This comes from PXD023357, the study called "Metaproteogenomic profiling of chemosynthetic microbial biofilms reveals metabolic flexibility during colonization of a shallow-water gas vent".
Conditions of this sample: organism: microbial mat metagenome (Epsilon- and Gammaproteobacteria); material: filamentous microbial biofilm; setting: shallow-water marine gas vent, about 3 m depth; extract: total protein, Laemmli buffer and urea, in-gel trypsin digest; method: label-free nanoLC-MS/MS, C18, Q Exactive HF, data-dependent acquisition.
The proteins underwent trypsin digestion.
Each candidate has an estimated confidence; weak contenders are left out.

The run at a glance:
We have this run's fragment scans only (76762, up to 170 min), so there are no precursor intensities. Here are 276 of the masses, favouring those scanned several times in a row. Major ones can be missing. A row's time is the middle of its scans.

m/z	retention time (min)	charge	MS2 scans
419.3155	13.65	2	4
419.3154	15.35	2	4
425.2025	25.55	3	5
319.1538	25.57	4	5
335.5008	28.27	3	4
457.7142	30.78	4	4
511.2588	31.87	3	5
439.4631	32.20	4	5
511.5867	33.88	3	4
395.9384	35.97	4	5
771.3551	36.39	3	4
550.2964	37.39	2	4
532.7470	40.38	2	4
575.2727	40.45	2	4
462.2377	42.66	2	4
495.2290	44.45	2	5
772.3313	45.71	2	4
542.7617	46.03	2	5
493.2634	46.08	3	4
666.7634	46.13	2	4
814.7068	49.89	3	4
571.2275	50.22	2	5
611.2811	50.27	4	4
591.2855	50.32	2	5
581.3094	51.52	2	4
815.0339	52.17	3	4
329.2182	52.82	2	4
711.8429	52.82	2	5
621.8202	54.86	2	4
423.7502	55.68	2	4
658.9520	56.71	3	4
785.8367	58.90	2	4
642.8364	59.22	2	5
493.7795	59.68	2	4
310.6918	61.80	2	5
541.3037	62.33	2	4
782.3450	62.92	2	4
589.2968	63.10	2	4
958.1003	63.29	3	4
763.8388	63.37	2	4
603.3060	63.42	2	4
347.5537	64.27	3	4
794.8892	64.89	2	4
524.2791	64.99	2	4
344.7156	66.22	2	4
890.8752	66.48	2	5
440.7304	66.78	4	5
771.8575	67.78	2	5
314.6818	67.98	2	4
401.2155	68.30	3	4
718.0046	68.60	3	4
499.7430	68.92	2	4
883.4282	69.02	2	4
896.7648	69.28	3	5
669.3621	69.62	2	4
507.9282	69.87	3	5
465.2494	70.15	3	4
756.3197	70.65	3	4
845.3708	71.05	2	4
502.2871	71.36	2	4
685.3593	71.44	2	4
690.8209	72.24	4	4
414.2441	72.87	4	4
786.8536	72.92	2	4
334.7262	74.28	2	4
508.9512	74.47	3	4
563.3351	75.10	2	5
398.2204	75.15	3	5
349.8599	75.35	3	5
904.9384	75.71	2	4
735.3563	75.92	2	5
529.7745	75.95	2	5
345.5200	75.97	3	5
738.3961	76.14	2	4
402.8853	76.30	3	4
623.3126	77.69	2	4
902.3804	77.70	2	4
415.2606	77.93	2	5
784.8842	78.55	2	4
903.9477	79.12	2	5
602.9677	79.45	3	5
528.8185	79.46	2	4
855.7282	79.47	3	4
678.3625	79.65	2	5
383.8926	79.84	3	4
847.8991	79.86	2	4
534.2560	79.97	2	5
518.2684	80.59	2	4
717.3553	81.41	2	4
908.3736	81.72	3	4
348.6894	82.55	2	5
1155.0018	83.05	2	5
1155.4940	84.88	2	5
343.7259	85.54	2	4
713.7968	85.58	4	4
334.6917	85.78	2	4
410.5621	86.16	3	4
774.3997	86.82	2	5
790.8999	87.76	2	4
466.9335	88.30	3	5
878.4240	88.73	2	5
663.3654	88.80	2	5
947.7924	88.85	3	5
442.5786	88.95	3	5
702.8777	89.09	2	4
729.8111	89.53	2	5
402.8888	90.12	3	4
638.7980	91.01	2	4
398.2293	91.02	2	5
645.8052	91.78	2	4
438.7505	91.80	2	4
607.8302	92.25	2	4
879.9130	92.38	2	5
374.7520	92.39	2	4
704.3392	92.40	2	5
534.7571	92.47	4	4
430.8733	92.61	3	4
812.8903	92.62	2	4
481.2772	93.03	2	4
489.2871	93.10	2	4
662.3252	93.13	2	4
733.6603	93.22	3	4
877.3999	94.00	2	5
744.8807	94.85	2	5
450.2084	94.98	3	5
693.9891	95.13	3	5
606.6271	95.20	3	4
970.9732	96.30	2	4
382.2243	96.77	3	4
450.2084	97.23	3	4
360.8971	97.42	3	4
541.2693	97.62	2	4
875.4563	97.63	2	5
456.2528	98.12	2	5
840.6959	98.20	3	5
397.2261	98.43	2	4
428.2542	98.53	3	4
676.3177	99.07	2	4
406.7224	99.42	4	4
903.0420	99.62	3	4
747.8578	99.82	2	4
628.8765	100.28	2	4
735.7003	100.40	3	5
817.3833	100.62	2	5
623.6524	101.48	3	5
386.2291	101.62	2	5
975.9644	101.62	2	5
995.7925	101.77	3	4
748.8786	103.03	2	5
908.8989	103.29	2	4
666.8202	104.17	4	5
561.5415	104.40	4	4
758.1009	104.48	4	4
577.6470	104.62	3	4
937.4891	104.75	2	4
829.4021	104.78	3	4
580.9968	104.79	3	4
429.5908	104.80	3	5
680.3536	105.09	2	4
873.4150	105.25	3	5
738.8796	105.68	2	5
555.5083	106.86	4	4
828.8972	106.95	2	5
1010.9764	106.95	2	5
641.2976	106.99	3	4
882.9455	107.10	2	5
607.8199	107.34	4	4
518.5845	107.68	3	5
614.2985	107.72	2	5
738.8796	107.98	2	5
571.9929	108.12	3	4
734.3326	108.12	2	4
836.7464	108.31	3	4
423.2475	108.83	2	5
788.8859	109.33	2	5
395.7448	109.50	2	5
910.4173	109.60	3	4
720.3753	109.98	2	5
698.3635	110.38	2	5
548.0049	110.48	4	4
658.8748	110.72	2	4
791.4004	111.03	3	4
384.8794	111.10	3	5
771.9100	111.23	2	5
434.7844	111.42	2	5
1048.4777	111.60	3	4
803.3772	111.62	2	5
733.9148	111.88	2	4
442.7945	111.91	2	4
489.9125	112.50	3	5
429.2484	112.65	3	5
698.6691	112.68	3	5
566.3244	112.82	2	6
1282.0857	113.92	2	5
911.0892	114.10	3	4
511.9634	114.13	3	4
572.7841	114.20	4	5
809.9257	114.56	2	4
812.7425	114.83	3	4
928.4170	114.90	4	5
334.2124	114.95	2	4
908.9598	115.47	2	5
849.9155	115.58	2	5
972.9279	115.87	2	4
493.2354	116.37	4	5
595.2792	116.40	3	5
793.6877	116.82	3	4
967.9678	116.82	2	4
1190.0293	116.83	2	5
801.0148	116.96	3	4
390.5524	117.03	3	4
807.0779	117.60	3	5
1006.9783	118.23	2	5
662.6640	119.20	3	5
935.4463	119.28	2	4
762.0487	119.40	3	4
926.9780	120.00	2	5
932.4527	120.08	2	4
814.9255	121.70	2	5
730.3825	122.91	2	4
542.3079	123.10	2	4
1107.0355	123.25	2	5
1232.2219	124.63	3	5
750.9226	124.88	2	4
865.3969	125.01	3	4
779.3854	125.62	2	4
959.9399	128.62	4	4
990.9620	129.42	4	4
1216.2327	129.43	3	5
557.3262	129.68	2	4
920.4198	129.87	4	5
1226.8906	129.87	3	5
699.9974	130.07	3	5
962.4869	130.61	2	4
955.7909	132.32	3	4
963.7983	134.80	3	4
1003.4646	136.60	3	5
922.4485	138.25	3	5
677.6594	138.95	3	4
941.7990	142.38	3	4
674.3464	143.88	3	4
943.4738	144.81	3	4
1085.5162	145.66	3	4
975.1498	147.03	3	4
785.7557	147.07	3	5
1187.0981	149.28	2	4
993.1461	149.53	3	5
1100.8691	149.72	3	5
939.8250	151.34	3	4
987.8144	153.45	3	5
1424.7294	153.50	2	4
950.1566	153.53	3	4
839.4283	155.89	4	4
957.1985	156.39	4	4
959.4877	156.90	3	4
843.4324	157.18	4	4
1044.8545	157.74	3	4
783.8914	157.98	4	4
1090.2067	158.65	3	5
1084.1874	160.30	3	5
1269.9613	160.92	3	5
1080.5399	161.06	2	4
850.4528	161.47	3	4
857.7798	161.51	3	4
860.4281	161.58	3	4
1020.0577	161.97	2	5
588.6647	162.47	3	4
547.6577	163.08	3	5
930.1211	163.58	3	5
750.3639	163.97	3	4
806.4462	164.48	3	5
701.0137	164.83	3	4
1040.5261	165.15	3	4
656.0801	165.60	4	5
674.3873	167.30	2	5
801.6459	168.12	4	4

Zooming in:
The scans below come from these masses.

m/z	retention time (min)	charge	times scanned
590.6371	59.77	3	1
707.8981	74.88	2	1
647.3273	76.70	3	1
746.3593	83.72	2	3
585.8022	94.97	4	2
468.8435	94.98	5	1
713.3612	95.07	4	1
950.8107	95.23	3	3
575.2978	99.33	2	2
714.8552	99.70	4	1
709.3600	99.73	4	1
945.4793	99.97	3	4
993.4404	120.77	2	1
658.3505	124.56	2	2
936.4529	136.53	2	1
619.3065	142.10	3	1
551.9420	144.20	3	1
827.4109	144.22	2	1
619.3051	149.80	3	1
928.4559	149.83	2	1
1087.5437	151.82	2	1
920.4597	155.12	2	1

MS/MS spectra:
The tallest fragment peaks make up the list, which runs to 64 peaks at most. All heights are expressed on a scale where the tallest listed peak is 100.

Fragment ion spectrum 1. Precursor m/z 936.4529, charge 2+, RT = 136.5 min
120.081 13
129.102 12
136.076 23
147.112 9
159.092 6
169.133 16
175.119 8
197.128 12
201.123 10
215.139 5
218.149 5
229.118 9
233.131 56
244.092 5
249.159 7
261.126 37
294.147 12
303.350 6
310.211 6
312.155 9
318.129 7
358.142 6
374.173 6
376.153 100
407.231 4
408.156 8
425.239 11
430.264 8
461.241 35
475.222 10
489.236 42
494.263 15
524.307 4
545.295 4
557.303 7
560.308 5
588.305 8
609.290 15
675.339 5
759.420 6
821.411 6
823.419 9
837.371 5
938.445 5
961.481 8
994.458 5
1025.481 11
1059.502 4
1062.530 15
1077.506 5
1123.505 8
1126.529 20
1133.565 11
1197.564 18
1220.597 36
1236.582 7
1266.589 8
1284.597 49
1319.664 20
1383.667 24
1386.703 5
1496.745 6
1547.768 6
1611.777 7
Suggested sequence: M[Oxidation]IDIVSATSDTIDSLM[Oxidation]K (99%)
Ion assignments:
mz,ion
376.153,b3
233.131,a2
1284.597,y12
489.236,b4
261.126,b2
1220.597,y12-CH4SO
461.241,a4
1383.667,y13
1126.529,y10
1319.664,y13-CH4SO
1197.564,y11
494.263,y4
1062.530,y10-CH4SO
609.290,y5
197.128,b2-CH4SO
294.147,y2
129.102,y1-H2O
1025.481,y9
425.239,b4-CH4SO
1133.565,y11-CH4SO
201.123,internal-SL
823.419,y7
147.112,y1
229.118,internal-ID
312.155,b3-CH4SO
430.264,y4-CH4SO
588.305,b5
961.481,y9-CH4SO
1266.589,y12-H2O
1611.777,y15
1547.768,y15-CH4SO
759.420,y7-CH4SO
1496.745,y14
358.142,b3-H2O
560.308,a5
938.445,y8
215.139,internal-TI
675.339,b6
545.295,y5-CH4SO
407.231,y3
524.307,b5-CH4SO

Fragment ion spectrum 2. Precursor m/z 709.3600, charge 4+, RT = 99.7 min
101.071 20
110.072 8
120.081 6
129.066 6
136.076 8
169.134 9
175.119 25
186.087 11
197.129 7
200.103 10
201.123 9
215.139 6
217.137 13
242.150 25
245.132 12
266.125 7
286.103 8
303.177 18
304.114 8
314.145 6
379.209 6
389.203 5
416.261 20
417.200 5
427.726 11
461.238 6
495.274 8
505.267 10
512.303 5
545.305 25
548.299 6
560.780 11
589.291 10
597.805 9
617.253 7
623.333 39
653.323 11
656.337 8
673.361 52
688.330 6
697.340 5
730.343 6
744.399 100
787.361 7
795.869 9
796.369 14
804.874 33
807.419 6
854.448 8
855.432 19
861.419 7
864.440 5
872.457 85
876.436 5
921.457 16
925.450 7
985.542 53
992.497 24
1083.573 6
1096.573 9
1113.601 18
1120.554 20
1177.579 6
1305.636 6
Suggested sequence: IMIHQPSGGAQGQSTDIQIQAQEIQR (99%)
Ion assignments:
mz,ion
744.399,y6
872.457,y7
985.542,y8
673.361,y5
623.333,b5
804.874,b16^2+
545.305,y4
242.150,internal-IQ
175.119,y1
992.497,b10
101.071,immonium Q
416.261,y3
1120.554,b11
855.432,y7-NH3
1113.601,y9
303.177,y2
921.457,b9
796.369,b16-NH3^2+
217.137,a2
245.132,b2
653.323,b13^2+
186.087,internal-QG
427.726,y7-H2O^2+
560.780,b11^2+
200.103,internal-AQ
589.291,b12^2+
1096.573,y9-NH3
795.869,b16-H2O^2+
304.114,internal-STD
656.337,y5-NH3
110.072,immonium H
854.448,y7-H2O
495.274,b4
286.103,internal-STD-H2O
861.419,b17^2+
925.450,b18^2+
266.125,internal-HQ
688.330,b14-NH3^2+
1177.579,b12
807.419,b7
129.066,internal-GA
314.145,internal-QGQ
1305.636,b13
461.238,b9^2+
379.209,internal-IHQ
548.299,y9-H2O^2+
417.200,internal-STDI
864.440,b8

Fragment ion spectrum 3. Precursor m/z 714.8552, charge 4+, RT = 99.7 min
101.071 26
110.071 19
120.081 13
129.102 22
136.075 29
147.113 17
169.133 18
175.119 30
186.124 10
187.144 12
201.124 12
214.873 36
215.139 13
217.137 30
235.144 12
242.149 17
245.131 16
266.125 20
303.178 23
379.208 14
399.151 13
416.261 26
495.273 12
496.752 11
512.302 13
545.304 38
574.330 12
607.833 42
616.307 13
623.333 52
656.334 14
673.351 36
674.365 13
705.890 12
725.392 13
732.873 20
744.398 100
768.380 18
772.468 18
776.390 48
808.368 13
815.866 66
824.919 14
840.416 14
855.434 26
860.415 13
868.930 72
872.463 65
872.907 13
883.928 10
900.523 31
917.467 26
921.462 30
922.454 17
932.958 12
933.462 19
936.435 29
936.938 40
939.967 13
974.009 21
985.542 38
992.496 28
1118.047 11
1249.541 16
Compared with scan 2, the neutral mass is about 21.98 Da heavier. Recurring here: that scan's b10, y1, y2, y3, y4, y6, y7 and y8. Moved by the same mass, divided by the ion's charge: that scan's b16^2+ to 815.866, b18^2+ to 936.435.
Suggested sequence: IMIHQPSGGAQGQSTDIQIQAQEIQR with a sodium ion in place of a proton (+21.982 Da) (unlocalised) (90%)
Ion assignments:
mz,ion
744.398,y6
868.930,y15^2+
815.866,b16^2+
872.463,y7
623.333,b5
776.390,y13^2+
936.938,b18^2+ isotope
545.304,y4
985.542,y8
921.462,b9
175.119,y1
217.137,a2
936.435,b18^2+
992.496,b10
855.434,y7-NH3
416.261,y3
101.071,immonium Q
303.178,y2
732.873,y12^2+
266.125,internal-HQ
933.462,y16^2+ isotope
110.071,immonium H
242.149,internal-IQ
245.131,b2
379.208,internal-IHQ
840.416,y14^2+
656.334,y5-NH3
860.415,y15-NH3^2+
932.958,y16^2+
495.273,b4
496.752,b10^2+

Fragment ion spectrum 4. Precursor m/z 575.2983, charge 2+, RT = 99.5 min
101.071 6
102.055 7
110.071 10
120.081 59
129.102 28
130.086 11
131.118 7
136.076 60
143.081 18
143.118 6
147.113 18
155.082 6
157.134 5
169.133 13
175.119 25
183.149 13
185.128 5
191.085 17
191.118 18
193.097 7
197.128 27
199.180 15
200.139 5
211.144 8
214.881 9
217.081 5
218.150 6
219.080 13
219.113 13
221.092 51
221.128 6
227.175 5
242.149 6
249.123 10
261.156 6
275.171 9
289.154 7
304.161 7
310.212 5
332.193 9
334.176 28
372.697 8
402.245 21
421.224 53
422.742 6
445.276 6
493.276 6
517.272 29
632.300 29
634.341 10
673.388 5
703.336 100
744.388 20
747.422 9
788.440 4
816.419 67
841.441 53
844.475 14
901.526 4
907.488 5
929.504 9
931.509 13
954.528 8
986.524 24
Suggested sequence: YGLLADDNLR (99%)
Ion assignments:
mz,ion
703.336,y6
816.419,y7
136.076,immonium Y
221.092,b2
517.272,y4
632.300,y5
334.176,b3
175.119,y1
986.524,y9
402.245,y3
199.180,internal-LL-CO
929.504,y8
193.097,a2
185.128,internal-LA
157.134,internal-LA-CO
227.175,internal-LL

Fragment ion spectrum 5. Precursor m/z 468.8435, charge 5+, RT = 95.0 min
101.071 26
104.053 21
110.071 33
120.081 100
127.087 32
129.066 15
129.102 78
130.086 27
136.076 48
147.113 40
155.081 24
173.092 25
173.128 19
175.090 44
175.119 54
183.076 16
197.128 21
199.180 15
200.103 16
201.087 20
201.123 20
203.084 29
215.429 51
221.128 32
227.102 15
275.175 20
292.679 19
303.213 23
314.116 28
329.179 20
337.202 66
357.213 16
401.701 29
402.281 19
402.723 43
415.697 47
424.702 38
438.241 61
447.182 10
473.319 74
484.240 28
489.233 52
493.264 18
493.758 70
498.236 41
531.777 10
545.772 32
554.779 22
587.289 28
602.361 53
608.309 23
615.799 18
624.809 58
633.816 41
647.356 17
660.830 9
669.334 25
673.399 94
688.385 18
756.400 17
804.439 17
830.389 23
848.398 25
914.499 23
Suggested sequence: EAPREQHFITGAQAMAEAVKR (99%)
Ion assignments:
mz,ion
120.081,immonium F
673.399,y6
473.319,y4
493.758,y9-NH3^2+
337.202,y6^2+
438.241,y8^2+
624.809,b11-H2O^2+
175.119,y1
602.361,y5
489.233,b8-H2O^2+
415.697,b7-H2O^2+
175.090,internal-AM-CO
402.723,y7^2+
633.816,b11^2+
498.236,b8^2+
424.702,b7^2+
110.071,immonium H
545.772,b9-H2O^2+
203.084,internal-AM
101.071,immonium Q
669.334,b12^2+
848.398,b7
173.092,a2
830.389,b7-H2O
608.309,y12-NH3^2+
303.213,y2
554.779,b9^2+
104.053,immonium M
201.087,b2
292.679,y5-H2O^2+
402.281,y3
493.264,y9-H2O^2+
804.439,y7
200.103,internal-AQ
183.076,b2-H2O
129.066,internal-GA

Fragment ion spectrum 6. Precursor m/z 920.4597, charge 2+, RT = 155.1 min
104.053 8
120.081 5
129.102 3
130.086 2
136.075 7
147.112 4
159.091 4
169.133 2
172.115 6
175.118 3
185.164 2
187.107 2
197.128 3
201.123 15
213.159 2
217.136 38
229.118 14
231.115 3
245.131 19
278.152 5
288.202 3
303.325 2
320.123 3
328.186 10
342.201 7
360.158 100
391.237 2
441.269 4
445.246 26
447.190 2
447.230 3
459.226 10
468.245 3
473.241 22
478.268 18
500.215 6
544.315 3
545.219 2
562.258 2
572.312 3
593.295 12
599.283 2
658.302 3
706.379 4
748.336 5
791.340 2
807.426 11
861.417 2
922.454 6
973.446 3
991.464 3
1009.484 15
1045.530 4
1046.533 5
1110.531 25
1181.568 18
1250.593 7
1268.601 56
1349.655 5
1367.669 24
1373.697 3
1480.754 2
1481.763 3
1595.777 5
Suggested sequence: MIDIVSATSDTIDSLMK (99%)
Ion assignments:
mz,ion
360.158,b3
1268.601,y12
217.136,a2
445.246,a4
1110.531,y10
1367.669,y13
473.241,b4
245.131,b2
1181.568,y11
478.268,y4
1009.484,y9
201.123,internal-SL
229.118,internal-ID
593.295,y5
807.426,y7
328.186,internal-DIV
104.053,immonium M
1250.593,y12-H2O
342.201,internal-IDI
922.454,y8
278.152,y2
1595.777,y15
1349.655,y13-H2O
147.112,y1
706.379,y6
441.269,internal-IDIV
129.102,y1-H2O
572.312,b5
1481.763,y14 isotope
544.315,a5
213.159,internal-IV
187.107,internal-VS
1480.754,y14
130.086,y1-NH3
391.237,y3
447.190,internal-DSLM
185.164,internal-IV-CO

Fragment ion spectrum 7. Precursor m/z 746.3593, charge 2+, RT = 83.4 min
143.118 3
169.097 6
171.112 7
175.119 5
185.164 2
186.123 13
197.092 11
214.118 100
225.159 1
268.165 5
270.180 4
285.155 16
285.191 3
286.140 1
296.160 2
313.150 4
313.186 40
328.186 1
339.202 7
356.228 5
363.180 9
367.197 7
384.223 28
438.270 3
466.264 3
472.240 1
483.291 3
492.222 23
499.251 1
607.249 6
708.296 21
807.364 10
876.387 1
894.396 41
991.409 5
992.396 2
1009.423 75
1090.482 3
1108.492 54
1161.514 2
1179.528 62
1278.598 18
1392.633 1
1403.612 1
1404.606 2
Suggested sequence: VANVN[Deamidated]EGM[Oxidation]ITANNK (60%)
Ion assignments:
mz,ion
1108.492,y10
384.223,b4
285.155,b3
367.197,b4-NH3
171.112,b2
356.228,a4
143.118,a2
1090.482,y10-H2O
499.251,b5
1392.633,y13

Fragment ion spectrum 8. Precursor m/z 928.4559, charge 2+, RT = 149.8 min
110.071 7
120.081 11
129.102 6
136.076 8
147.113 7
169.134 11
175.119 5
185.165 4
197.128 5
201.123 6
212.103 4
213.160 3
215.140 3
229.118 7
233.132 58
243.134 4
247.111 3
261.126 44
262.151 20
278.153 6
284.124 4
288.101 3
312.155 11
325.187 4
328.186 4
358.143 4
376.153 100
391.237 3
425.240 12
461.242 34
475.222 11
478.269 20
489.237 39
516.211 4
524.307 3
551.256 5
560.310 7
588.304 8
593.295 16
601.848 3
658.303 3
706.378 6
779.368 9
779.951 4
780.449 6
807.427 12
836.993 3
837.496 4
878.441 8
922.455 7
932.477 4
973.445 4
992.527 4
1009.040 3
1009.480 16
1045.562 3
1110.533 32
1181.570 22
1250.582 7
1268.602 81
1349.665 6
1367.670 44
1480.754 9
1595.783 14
Against scan 1, this peptide measures about 15.99 Da lighter. Recurring here: scan 1's b2, b3, b4, b5 and y1. Moved by the same mass: that scan's y2 to 278.153, y3 to 391.237, y4 to 478.269, y5 to 593.295, y7 to 807.427.
Suggested sequence: M[Oxidation]IDIVSATSDTIDSLMK (99%)
Ion assignments:
mz,ion
376.153,b3
1268.602,y12
233.132,a2
261.126,b2
1367.670,y13
489.237,b4
461.242,y4-NH3
1110.533,y10
1181.570,y11
478.269,y4
593.295,y5
1009.480,y9
1595.783,y15
807.427,y7
425.240,b4-CH4SO
312.155,b3-CH4SO
1480.754,y14
588.304,b5
922.455,y8
229.118,internal-ID
1250.582,y12-H2O
147.113,y1
560.310,a5
201.123,internal-SL
278.153,y2
129.102,y1-H2O
1349.665,y13-H2O
706.378,y6
197.128,b2-CH4SO
328.186,internal-DIV
358.143,b3-H2O
185.165,internal-IV-CO
524.307,b5-CH4SO
213.160,internal-IV
391.237,y3
215.140,internal-TI

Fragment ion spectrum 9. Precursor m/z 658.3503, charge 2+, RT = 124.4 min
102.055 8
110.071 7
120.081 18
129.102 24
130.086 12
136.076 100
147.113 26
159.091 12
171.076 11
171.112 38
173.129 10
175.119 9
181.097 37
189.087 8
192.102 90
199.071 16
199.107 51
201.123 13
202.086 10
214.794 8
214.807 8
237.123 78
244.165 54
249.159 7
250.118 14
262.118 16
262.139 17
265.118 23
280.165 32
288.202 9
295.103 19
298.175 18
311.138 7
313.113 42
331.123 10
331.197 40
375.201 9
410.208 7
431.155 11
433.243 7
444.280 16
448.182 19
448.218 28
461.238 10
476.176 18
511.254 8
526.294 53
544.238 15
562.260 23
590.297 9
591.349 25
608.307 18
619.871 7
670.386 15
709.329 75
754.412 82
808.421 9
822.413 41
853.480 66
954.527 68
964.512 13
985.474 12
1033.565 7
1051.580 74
Suggested sequence: YTPTVYFISPK (99%)
Ion assignments:
mz,ion
136.076,immonium Y
754.412,y6
237.123,a2
1051.580,y9
954.527,y8
853.480,y7
244.165,y2
526.294,y9^2+
199.107,internal-TP
331.197,y3
171.112,internal-TP-CO
181.097,internal-TP-H2O
280.165,internal-PTV-H2O
147.113,y1
591.349,y5
129.102,y1-H2O
265.118,b2
298.175,internal-PTV
120.081,immonium F
608.307,internal-PTVYF
444.280,y4
201.123,internal-TV
130.086,y1-NH3
461.238,internal-PTVY
173.129,internal-TV-CO
511.254,internal-TVYF
311.138,internal-YF
410.208,internal-VYF
1033.565,y9-H2O
Further peaks fit a co-eluting peptide: ESNYIFNWDK (2+), giving y2 262.139, b3 331.123, y3 448.218, y4 562.260, y5 709.329, y6 822.413, y7 985.474

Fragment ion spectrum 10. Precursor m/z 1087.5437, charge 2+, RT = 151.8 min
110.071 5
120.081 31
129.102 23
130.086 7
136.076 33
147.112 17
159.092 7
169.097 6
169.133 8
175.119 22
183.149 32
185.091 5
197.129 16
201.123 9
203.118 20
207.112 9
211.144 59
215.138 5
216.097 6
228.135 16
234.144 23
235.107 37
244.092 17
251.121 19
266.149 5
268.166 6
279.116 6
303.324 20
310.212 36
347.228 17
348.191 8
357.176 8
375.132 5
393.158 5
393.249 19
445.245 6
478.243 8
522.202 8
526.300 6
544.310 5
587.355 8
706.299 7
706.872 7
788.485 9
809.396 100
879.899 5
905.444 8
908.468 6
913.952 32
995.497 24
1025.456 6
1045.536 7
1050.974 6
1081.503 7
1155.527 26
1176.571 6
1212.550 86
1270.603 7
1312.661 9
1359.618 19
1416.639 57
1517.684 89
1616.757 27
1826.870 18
Suggested sequence: SFIPLVTGFGC[Carbamidomethyl]SVPAYM[Oxidation]AAR[Methyl] (25%)
Ion assignments:
mz,ion
809.396,y7
1517.684,y14
1212.550,y11
211.144,internal-IP
1416.639,y13
235.107,b2
310.212,internal-PLV
136.076,immonium Y
913.952,y17^2+
183.149,internal-IP-CO
120.081,immonium F
1616.757,y15
1155.527,y10
995.497,y9
1359.618,y12
197.129,internal-VP
207.112,a2
201.123,internal-VT
905.444,y17-NH3^2+
478.243,y4
169.133,internal-VP-CO
348.191,b3
908.468,y8
169.097,internal-PA
445.245,b4
268.166,internal-VPA

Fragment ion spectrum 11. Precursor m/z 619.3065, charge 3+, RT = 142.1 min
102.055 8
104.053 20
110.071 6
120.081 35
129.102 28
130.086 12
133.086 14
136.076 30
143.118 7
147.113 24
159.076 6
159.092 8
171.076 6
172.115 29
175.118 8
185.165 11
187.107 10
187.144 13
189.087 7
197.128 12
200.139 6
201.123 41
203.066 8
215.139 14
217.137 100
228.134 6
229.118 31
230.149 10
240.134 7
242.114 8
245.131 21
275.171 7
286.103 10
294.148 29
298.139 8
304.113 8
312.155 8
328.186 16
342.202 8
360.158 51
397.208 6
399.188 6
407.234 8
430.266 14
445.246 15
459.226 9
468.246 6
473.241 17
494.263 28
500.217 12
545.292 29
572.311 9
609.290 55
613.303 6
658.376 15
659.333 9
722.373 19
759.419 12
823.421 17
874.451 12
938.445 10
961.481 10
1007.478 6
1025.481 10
Compared with scan 1, the neutral mass is about 15.99 Da lighter. Recurring here: scan 1's y1, y2, y3, y4, y5, y7, y8 and y9. Shifted by that mass: scan 1's b2 to 245.131, b3 to 360.158, b4 to 473.241, b5 to 572.311.
Suggested sequence: MIDIVSATSDTIDSLM[Oxidation]K (99%)
Ion assignments:
mz,ion
217.137,a2
609.290,y5
360.158,b3
201.123,internal-SL
229.118,internal-ID
294.148,y2
545.292,y5-CH4SO
129.102,y1-H2O
494.263,y4
147.113,y1
245.131,b2
104.053,immonium M
722.373,y6
823.421,y7
473.241,b4
328.186,internal-DIV
445.246,a4
658.376,y6-CH4SO
430.266,y4-CH4SO
215.139,internal-TI
187.144,internal-TI-CO
759.419,y7-CH4SO
197.128,internal-TI-H2O
874.451,y8-CH4SO
130.086,y1-NH3
1025.481,y9
938.445,y8
286.103,internal-TSD-H2O
187.107,internal-VS
961.481,y9-CH4SO
230.149,y2-CH4SO
572.311,b5
304.113,internal-TSD
342.202,internal-IDI
407.234,y3
203.066,internal-SD
189.087,internal-TS
171.076,internal-TS-H2O
1007.478,y9-H2O
613.303,precursor-H2O^3+
159.076,internal-SA

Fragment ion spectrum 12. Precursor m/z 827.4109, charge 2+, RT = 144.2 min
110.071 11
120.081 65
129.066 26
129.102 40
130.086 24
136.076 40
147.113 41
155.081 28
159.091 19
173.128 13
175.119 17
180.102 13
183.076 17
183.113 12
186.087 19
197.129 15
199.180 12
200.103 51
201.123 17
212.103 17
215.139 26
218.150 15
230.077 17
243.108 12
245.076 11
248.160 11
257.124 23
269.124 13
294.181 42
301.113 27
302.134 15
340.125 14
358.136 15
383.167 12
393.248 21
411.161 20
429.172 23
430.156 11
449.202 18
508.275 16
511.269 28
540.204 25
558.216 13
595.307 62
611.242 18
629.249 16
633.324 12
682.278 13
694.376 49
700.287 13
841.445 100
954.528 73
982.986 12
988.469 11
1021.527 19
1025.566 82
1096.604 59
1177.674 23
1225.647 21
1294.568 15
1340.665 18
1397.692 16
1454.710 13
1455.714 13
Suggested sequence: AGAGGDEAALFVSDVFK (99%)
Ion assignments:
mz,ion
841.445,y7
1025.566,y9
954.528,y8
120.081,immonium F
595.307,y5
1096.604,y10
200.103,b3
694.376,y6
294.181,y2
147.113,y1
129.102,y1-H2O
301.113,internal-AGGD
129.066,b2
540.204,b7-H2O
130.086,y1-NH3
257.124,b4
429.172,b6
1225.647,y11
393.248,y3
411.161,b6-H2O
186.087,internal-GAG
1340.665,y12
449.202,internal-FVSD
611.242,b8-H2O
230.077,internal-GGD
508.275,y4
1397.692,y13
629.249,b8
302.134,internal-VSD
1455.714,y14 isotope
558.216,b7
1454.710,y14
682.278,b9-H2O
700.287,b9
243.108,internal-GAGG
245.076,internal-DE

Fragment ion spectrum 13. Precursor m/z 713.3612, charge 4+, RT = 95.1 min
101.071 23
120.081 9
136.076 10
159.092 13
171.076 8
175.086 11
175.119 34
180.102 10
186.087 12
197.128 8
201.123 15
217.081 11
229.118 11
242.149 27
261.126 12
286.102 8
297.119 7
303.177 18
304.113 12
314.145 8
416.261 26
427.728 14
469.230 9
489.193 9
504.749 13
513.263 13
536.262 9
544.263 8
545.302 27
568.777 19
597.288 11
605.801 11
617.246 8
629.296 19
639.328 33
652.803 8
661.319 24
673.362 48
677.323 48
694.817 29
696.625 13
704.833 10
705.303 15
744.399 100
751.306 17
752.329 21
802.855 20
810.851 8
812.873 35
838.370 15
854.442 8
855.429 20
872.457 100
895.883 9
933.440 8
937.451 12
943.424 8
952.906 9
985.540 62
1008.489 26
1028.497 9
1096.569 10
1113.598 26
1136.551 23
Relative to scan 2, this peptide measures about 16.00 Da heavier. Recurring here: scan 2's y2, y3, y4, y5, y6, y7, y8 and y9. Moved by the same mass, divided by the ion's charge: scan 2's b5 to 639.328, b9 to 937.451, b9^2+ to 469.230, b10 to 1008.489, b11 to 1136.551.
Suggested sequence: IM[Oxidation]IHQPSGGAQGQSTDIQIQAQEIQR (99%)
Ion assignments:
mz,ion
872.457,y7
744.399,y6
985.540,y8
673.362,y5
812.873,b16^2+
175.119,y1
639.328,b5
545.302,y4
242.149,internal-IQ
416.261,y3
1113.598,y9
1008.489,b10
661.319,b13^2+
1136.551,b11
101.071,immonium Q
855.429,y7-NH3
568.777,b11^2+
303.177,y2
201.123,internal-DI-CO
427.728,y7-H2O^2+
504.749,b10^2+
186.087,internal-QG
304.113,internal-STD
937.451,b9
261.126,b2
597.288,b12^2+
217.081,internal-TD
229.118,internal-DI
1096.569,y9-NH3
704.833,b14^2+
469.230,b9^2+
854.442,y7-H2O
197.128,b2-CH4SO
652.803,b13-NH3^2+
314.145,internal-QGQ
286.102,internal-STD-H2O
933.440,b18^2+

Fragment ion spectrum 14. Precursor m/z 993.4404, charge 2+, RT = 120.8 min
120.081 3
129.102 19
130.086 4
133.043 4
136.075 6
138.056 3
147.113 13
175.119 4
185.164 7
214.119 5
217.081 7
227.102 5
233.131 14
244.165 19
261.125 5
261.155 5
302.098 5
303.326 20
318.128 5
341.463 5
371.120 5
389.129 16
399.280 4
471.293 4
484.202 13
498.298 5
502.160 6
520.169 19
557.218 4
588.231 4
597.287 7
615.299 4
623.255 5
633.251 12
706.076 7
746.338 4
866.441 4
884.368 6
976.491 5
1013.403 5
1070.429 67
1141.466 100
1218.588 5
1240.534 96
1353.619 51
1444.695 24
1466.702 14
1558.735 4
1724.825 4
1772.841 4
Suggested sequence: MSEGDIIVAGENFGC[Carbamidomethyl]GSSR (99%)
Ion assignments:
mz,ion
1141.466,y11
1240.534,y12
1070.429,y10
1353.619,y13
520.169,b5
389.129,internal-SEGD
1466.702,y14
633.251,b6
217.081,internal-SE
502.160,b5-H2O
884.368,y8
623.255,y6
302.098,internal-EGD
1013.403,y9
746.338,b7
175.119,y1
133.043,immonium C(cam)
120.081,immonium F

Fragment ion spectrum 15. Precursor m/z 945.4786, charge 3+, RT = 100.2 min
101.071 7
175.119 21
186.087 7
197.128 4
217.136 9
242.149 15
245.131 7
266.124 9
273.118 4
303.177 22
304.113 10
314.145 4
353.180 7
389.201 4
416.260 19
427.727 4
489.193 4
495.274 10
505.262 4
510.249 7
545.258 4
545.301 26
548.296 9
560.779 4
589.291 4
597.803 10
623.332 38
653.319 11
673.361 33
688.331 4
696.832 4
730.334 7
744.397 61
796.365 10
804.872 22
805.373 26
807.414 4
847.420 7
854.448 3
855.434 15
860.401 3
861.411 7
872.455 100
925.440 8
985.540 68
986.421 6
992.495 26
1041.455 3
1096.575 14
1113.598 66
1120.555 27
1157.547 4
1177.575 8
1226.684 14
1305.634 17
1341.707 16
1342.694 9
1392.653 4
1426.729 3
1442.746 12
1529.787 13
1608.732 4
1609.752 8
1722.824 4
The same neutral mass as scan 2, in a different charge state and at about the same time. Recurring here: scan 2's y2, y3, y4, y5, y6, y7, y8 and y9.
Suggested sequence: IMIHQPSGGAQGQSTDIQIQAQEIQR (99%)
Ion assignments:
mz,ion
872.455,y7
985.540,y8
1113.598,y9
744.397,y6
623.332,b5
673.361,y5
1120.555,b11
992.495,b10
545.301,y4
805.373,b16^2+ isotope
303.177,y2
804.872,b16^2+
175.119,y1
416.260,y3
1305.634,b13
1341.707,y11
242.149,internal-IQ
855.434,y7-NH3
1226.684,y10
1096.575,y9-NH3
1529.787,y13
1442.746,y12
653.319,b13^2+
796.365,b16-NH3^2+
304.113,internal-STD
495.274,b4
266.124,internal-HQ
548.296,y9-H2O^2+
217.136,a2
1177.575,b12
925.440,b18^2+
245.131,b2
101.071,immonium Q
186.087,internal-QG
510.249,internal-MIHQ
861.411,b17^2+
589.291,b12^2+
427.727,y7-H2O^2+
696.832,b14^2+
560.779,b11^2+
807.414,b7
1608.732,b16
1392.653,b14
273.118,internal-GQS
314.145,internal-QGQ
854.448,y7-H2O

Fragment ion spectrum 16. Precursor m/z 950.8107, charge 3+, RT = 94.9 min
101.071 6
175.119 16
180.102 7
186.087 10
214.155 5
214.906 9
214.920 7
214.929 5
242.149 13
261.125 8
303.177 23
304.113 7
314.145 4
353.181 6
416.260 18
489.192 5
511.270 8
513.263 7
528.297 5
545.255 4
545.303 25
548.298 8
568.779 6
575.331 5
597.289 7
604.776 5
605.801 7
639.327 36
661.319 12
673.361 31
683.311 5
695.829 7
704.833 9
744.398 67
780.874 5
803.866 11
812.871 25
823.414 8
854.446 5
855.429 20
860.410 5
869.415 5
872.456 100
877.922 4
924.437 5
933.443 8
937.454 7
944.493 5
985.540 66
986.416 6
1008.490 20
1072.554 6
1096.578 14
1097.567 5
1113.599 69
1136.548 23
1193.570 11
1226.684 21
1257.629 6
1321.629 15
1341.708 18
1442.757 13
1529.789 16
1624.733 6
The same neutral mass as scan 13, in a different charge state and at about the same time. The peaks in common include that scan's y2, y3, y4, y5, y6, y7, y8 and y9.
Suggested sequence: IM[Oxidation]IHQPSGGAQGQSTDIQIQAQEIQR (99%)
Ion assignments:
mz,ion
872.456,y7
1113.599,y9
744.398,y6
985.540,y8
639.327,b5
673.361,y5
545.303,y4
812.871,b16^2+
303.177,y2
1136.548,b11
1226.684,y10
1008.490,b10
855.429,y7-NH3
416.260,y3
1341.708,y11
175.119,y1
1529.789,y13
1321.629,b13
1096.578,y9-NH3
1442.757,y12
242.149,internal-IQ
661.319,b13^2+
803.866,b16-H2O^2+
1193.570,b12
186.087,internal-QG
704.833,b14^2+
823.414,b7
511.270,b4
261.125,b2
548.298,y9-H2O^2+
933.443,b18^2+
695.829,b14-H2O^2+
304.113,internal-STD
597.289,b12^2+
937.454,b9
1072.554,b11-CH4SO
568.779,b11^2+
101.071,immonium Q
1624.733,b16
1257.629,b13-CH4SO
854.446,y7-H2O
860.410,b17-H2O^2+
575.331,b5-CH4SO
924.437,b18-H2O^2+
869.415,b17^2+
944.493,b10-CH4SO
214.155,internal-IQ-CO
314.145,internal-QGQ

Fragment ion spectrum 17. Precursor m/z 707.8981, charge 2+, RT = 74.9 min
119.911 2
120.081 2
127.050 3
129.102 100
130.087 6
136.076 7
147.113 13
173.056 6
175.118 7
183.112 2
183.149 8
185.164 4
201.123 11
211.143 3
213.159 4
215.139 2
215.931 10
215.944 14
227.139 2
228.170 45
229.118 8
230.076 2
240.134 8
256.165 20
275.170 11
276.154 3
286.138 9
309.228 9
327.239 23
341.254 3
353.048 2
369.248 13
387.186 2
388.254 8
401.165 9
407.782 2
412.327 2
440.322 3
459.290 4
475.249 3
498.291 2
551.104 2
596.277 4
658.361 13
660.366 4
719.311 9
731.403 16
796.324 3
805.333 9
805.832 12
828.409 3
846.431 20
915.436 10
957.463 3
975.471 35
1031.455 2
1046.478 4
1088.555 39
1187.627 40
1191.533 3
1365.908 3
Suggested sequence: VKVIEDASNALGAK (99%)
Ion assignments:
mz,ion
129.102,y1-H2O
228.170,b2
1187.627,y12
1088.555,y11
975.471,y10
327.239,b3
846.431,y9
731.403,y8
658.361,y13^2+
147.113,y1
275.170,y3
201.123,y2-NH3
309.228,b3-H2O
388.254,y4
130.087,y1-NH3
660.366,y7
213.159,internal-VI
185.164,internal-VI-CO
459.290,y5
957.463,y10-H2O
341.254,internal-KVI
211.143,b2-NH3
440.322,b4
412.327,a4

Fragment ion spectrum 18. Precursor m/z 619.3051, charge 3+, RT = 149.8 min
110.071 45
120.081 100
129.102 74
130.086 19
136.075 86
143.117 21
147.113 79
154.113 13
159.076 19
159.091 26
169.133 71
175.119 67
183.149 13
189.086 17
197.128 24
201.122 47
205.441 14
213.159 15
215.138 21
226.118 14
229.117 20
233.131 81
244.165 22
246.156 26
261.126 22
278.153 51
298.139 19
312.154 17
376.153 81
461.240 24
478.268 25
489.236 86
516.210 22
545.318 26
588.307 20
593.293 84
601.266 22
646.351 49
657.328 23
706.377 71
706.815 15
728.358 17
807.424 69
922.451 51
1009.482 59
Same neutral mass as scan 8, at another charge and at about the same time. The peaks in common include scan 8's y1, y2, y4, y5, y6, y7, y8 and y9.
Suggested sequence: M[Oxidation]IDIVSATSDTIDSLMK (99%)
Ion assignments:
mz,ion
489.236,b4
593.293,y5
376.153,b3
233.131,a2
147.113,y1
129.102,y1-H2O
706.377,y6
807.424,y7
1009.482,y9
278.153,y2
922.451,y8
201.122,internal-SL
478.268,y4
461.240,y4-NH3
197.128,b2-CH4SO
657.328,b6-H2O
261.126,b2
215.138,internal-TI
229.117,internal-ID
588.307,b5
159.076,internal-SA
130.086,y1-NH3
189.086,internal-TS
312.154,b3-CH4SO
728.358,b7-H2O
213.159,internal-IV

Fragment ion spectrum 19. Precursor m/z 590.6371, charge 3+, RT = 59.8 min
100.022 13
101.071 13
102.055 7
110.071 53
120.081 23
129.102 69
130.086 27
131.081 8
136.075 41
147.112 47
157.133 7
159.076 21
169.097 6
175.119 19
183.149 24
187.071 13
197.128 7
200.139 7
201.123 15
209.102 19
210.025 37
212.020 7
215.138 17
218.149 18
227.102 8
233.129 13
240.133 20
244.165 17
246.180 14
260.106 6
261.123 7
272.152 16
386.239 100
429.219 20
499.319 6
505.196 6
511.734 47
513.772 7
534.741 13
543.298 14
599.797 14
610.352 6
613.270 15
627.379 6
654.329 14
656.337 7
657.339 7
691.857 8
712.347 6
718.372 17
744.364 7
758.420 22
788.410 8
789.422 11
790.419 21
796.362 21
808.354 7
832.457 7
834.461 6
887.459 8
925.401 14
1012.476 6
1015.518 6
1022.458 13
Suggested sequence: TGRNPQTGAEMQIPAAK (99%)
Ion assignments:
mz,ion
386.239,y4
129.102,y1-H2O
147.112,y1
130.086,y1-NH3
758.420,y7
159.076,b2
429.219,b4
240.133,internal-PAA
218.149,y2
201.123,y2-NH3
654.329,b6
101.071,immonium Q
131.081,a2
887.459,y8
200.139,y2-H2O
102.055,immonium E
499.319,y5
627.379,y6
1015.518,y10
610.352,y6-NH3
1012.476,b10

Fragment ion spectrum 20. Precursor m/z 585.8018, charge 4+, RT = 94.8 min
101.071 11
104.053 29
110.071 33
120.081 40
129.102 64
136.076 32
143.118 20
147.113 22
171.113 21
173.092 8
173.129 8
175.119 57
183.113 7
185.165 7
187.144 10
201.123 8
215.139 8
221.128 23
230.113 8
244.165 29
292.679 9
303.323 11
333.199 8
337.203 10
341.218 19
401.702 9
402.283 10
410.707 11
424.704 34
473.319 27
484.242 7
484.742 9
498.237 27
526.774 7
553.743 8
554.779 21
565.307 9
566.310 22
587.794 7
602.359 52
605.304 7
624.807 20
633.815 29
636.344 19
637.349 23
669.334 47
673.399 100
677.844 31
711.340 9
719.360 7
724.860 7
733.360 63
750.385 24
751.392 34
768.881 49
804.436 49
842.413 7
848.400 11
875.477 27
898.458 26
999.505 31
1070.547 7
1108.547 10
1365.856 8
The same neutral mass as scan 5, in a different charge state and at about the same time. Recurring here: that scan's b12^2+, y1, y3, y4, y5, y6, y6^2+ and y7.
Suggested sequence: EAPREQHFITGAQAMAEAVKR (99%)
Ion assignments:
mz,ion
673.399,y6
733.360,b13^2+
175.119,y1
602.359,y5
768.881,b14^2+
804.436,y7
669.334,b12^2+
120.081,immonium F
424.704,b7^2+
110.071,immonium H
633.815,b11^2+
104.053,immonium M
498.237,b8^2+
473.319,y4
875.477,y8
554.779,b9^2+
171.113,internal-AV
143.118,internal-AV-CO
624.807,b11-H2O^2+
848.400,b7
101.071,immonium Q
187.144,internal-IT-CO
337.203,y6^2+
402.283,y3
1108.547,b9
292.679,y5-H2O^2+
711.340,b6
215.139,internal-IT
230.113,internal-TGA
173.092,a2
605.304,b10^2+
1070.547,y19^2+

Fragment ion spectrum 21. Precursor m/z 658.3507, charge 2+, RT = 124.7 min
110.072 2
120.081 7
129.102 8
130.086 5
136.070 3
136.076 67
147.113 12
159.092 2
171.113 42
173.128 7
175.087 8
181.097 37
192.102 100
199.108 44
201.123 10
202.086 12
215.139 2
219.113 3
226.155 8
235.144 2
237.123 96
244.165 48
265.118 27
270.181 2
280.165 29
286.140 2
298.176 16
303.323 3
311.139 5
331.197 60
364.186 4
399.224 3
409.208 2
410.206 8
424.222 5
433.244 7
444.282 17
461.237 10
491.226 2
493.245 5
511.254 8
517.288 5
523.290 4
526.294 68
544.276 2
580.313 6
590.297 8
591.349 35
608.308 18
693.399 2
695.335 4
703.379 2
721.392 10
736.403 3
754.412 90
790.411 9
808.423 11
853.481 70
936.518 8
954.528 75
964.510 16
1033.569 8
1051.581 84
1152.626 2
The same precursor as scan 9 and at about the same time. Recurring here: that scan's y3, y4, y5, y6, y7, y8, y9 and y9^2+.
Suggested sequence: YTPTVYFISPK (99%)
Ion assignments:
mz,ion
237.123,a2
754.412,y6
1051.581,y9
954.528,y8
853.481,y7
526.294,y9^2+
136.076,immonium Y
331.197,y3
244.165,y2
199.108,internal-TP
171.113,internal-TP-CO
181.097,internal-TP-H2O
591.349,y5
280.165,internal-PTV-H2O
265.118,b2
608.308,internal-PTVYF
444.282,y4
298.176,internal-PTV
147.113,y1
721.392,internal-PTVYFI
201.123,internal-TV
461.237,internal-PTVY
410.206,internal-VYF
511.254,internal-TVYF
129.102,y1-H2O
226.155,y2-H2O
936.518,y8-H2O
1033.569,y9-H2O
120.081,immonium F
173.128,internal-TV-CO
130.086,y1-NH3
311.139,internal-YF
517.288,y9-H2O^2+
424.222,internal-YFI
523.290,internal-VYFI
364.186,internal-TVY
736.403,y6-H2O
399.224,internal-TPTV
1152.626,y10
544.276,b5-H2O

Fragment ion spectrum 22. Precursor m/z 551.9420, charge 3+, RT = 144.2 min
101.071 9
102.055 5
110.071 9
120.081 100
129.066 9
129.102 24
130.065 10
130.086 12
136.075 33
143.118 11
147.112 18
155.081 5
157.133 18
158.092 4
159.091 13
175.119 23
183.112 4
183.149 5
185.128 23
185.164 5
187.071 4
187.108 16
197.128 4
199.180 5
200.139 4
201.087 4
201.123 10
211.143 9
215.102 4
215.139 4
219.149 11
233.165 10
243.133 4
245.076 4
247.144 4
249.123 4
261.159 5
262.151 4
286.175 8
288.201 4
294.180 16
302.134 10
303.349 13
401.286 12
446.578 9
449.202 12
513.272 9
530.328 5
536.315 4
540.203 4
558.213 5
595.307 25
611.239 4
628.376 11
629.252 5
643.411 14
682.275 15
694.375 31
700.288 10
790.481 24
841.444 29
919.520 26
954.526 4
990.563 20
The same neutral mass as scan 12, at another charge and at about the same time. The peaks in common include scan 12's b8, b9, y1, y2, y5, y6, y7 and y8.
Suggested sequence: AGAGGDEAALFVSDVFK (99%)
Ion assignments:
mz,ion
120.081,immonium F
694.375,y6
841.444,y7
595.307,y5
129.102,y1-H2O
147.112,y1
294.180,y2
682.275,b9-H2O
130.086,y1-NH3
449.202,internal-FVSD
700.288,b9
302.134,internal-VSD
129.066,b2
101.071,a2
629.252,b8
102.055,immonium E
558.213,b7
540.203,b7-H2O
954.526,y8
197.128,y3^2+
611.239,b8-H2O

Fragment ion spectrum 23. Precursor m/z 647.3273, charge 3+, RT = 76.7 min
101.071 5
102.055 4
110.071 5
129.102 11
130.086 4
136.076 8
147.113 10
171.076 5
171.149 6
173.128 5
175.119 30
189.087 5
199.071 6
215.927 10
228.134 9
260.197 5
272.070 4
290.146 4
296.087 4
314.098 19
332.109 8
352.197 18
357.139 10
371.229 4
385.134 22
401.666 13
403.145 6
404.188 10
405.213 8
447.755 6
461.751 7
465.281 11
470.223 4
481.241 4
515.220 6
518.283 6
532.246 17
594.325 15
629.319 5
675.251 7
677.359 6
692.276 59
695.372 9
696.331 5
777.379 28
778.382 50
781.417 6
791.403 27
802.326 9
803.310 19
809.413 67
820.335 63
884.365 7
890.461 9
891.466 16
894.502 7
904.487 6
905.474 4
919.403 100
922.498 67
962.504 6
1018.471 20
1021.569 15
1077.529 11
Suggested sequence: LTHIETNIVVQC[Carbamidomethyl]QNDR (50%); alternatively ITHIETNIVVQC[Carbamidomethyl]QNDR (50%)
Leucine and isoleucine cannot be told apart here.
Ion assignments, taking the likeliest candidate:
mz,ion
919.403,y7
922.498,b8
809.413,b7
820.335,y6
692.276,y5
175.119,y1
791.403,b7-H2O
1018.471,y8
803.310,y6-NH3
352.197,b3
532.246,y4
1021.569,b9
594.325,b5
401.666,y6-H2O^2+
465.281,b4
404.188,y3
228.134,internal-NI
695.372,b6
802.326,y6-H2O
405.213,b7^2+
675.251,y5-NH3
461.751,b8^2+
894.502,a8
515.220,y4-NH3
677.359,b6-H2O
904.487,b8-H2O
781.417,a7
110.071,immonium H
101.071,immonium Q
905.474,b8-NH3
102.055,immonium E
481.241,internal-THIE
290.146,y2
Further peaks fit a co-eluting peptide: ESDAIMQEELK (2+), giving y1 147.113, y2 260.197, b3 332.109, b4 403.145, y4 518.283, y6 777.379, y7 890.461

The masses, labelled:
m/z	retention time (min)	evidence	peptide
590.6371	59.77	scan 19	TGRNPQTGAEMQIPAAK
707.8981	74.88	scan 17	VKVIEDASNALGAK
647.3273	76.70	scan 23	LTHIETNIVVQC[Carbamidomethyl]QNDR (I or L uncertain)
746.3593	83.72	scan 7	VANVN[Deamidated]EGM[Oxidation]ITANNK (uncertain)
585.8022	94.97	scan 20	EAPREQHFITGAQAMAEAVKR
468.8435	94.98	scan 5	EAPREQHFITGAQAMAEAVKR
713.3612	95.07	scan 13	IM[Oxidation]IHQPSGGAQGQSTDIQIQAQEIQR
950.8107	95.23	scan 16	IM[Oxidation]IHQPSGGAQGQSTDIQIQAQEIQR
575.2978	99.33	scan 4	YGLLADDNLR
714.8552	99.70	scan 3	IMIHQPSGGAQGQSTDIQIQAQEIQR with a sodium ion in place of a proton (+21.982 Da); the site is not settled
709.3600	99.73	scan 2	IMIHQPSGGAQGQSTDIQIQAQEIQR
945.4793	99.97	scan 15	IMIHQPSGGAQGQSTDIQIQAQEIQR
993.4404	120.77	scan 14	MSEGDIIVAGENFGC[Carbamidomethyl]GSSR
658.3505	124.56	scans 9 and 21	YTPTVYFISPK
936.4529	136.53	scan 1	M[Oxidation]IDIVSATSDTIDSLM[Oxidation]K
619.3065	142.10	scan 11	MIDIVSATSDTIDSLM[Oxidation]K
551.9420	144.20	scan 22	AGAGGDEAALFVSDVFK
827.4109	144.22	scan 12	AGAGGDEAALFVSDVFK
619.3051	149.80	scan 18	M[Oxidation]IDIVSATSDTIDSLMK
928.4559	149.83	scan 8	M[Oxidation]IDIVSATSDTIDSLMK
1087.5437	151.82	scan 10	SFIPLVTGFGC[Carbamidomethyl]SVPAYM[Oxidation]AAR[Methyl] (only a guess)
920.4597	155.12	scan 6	MIDIVSATSDTIDSLMK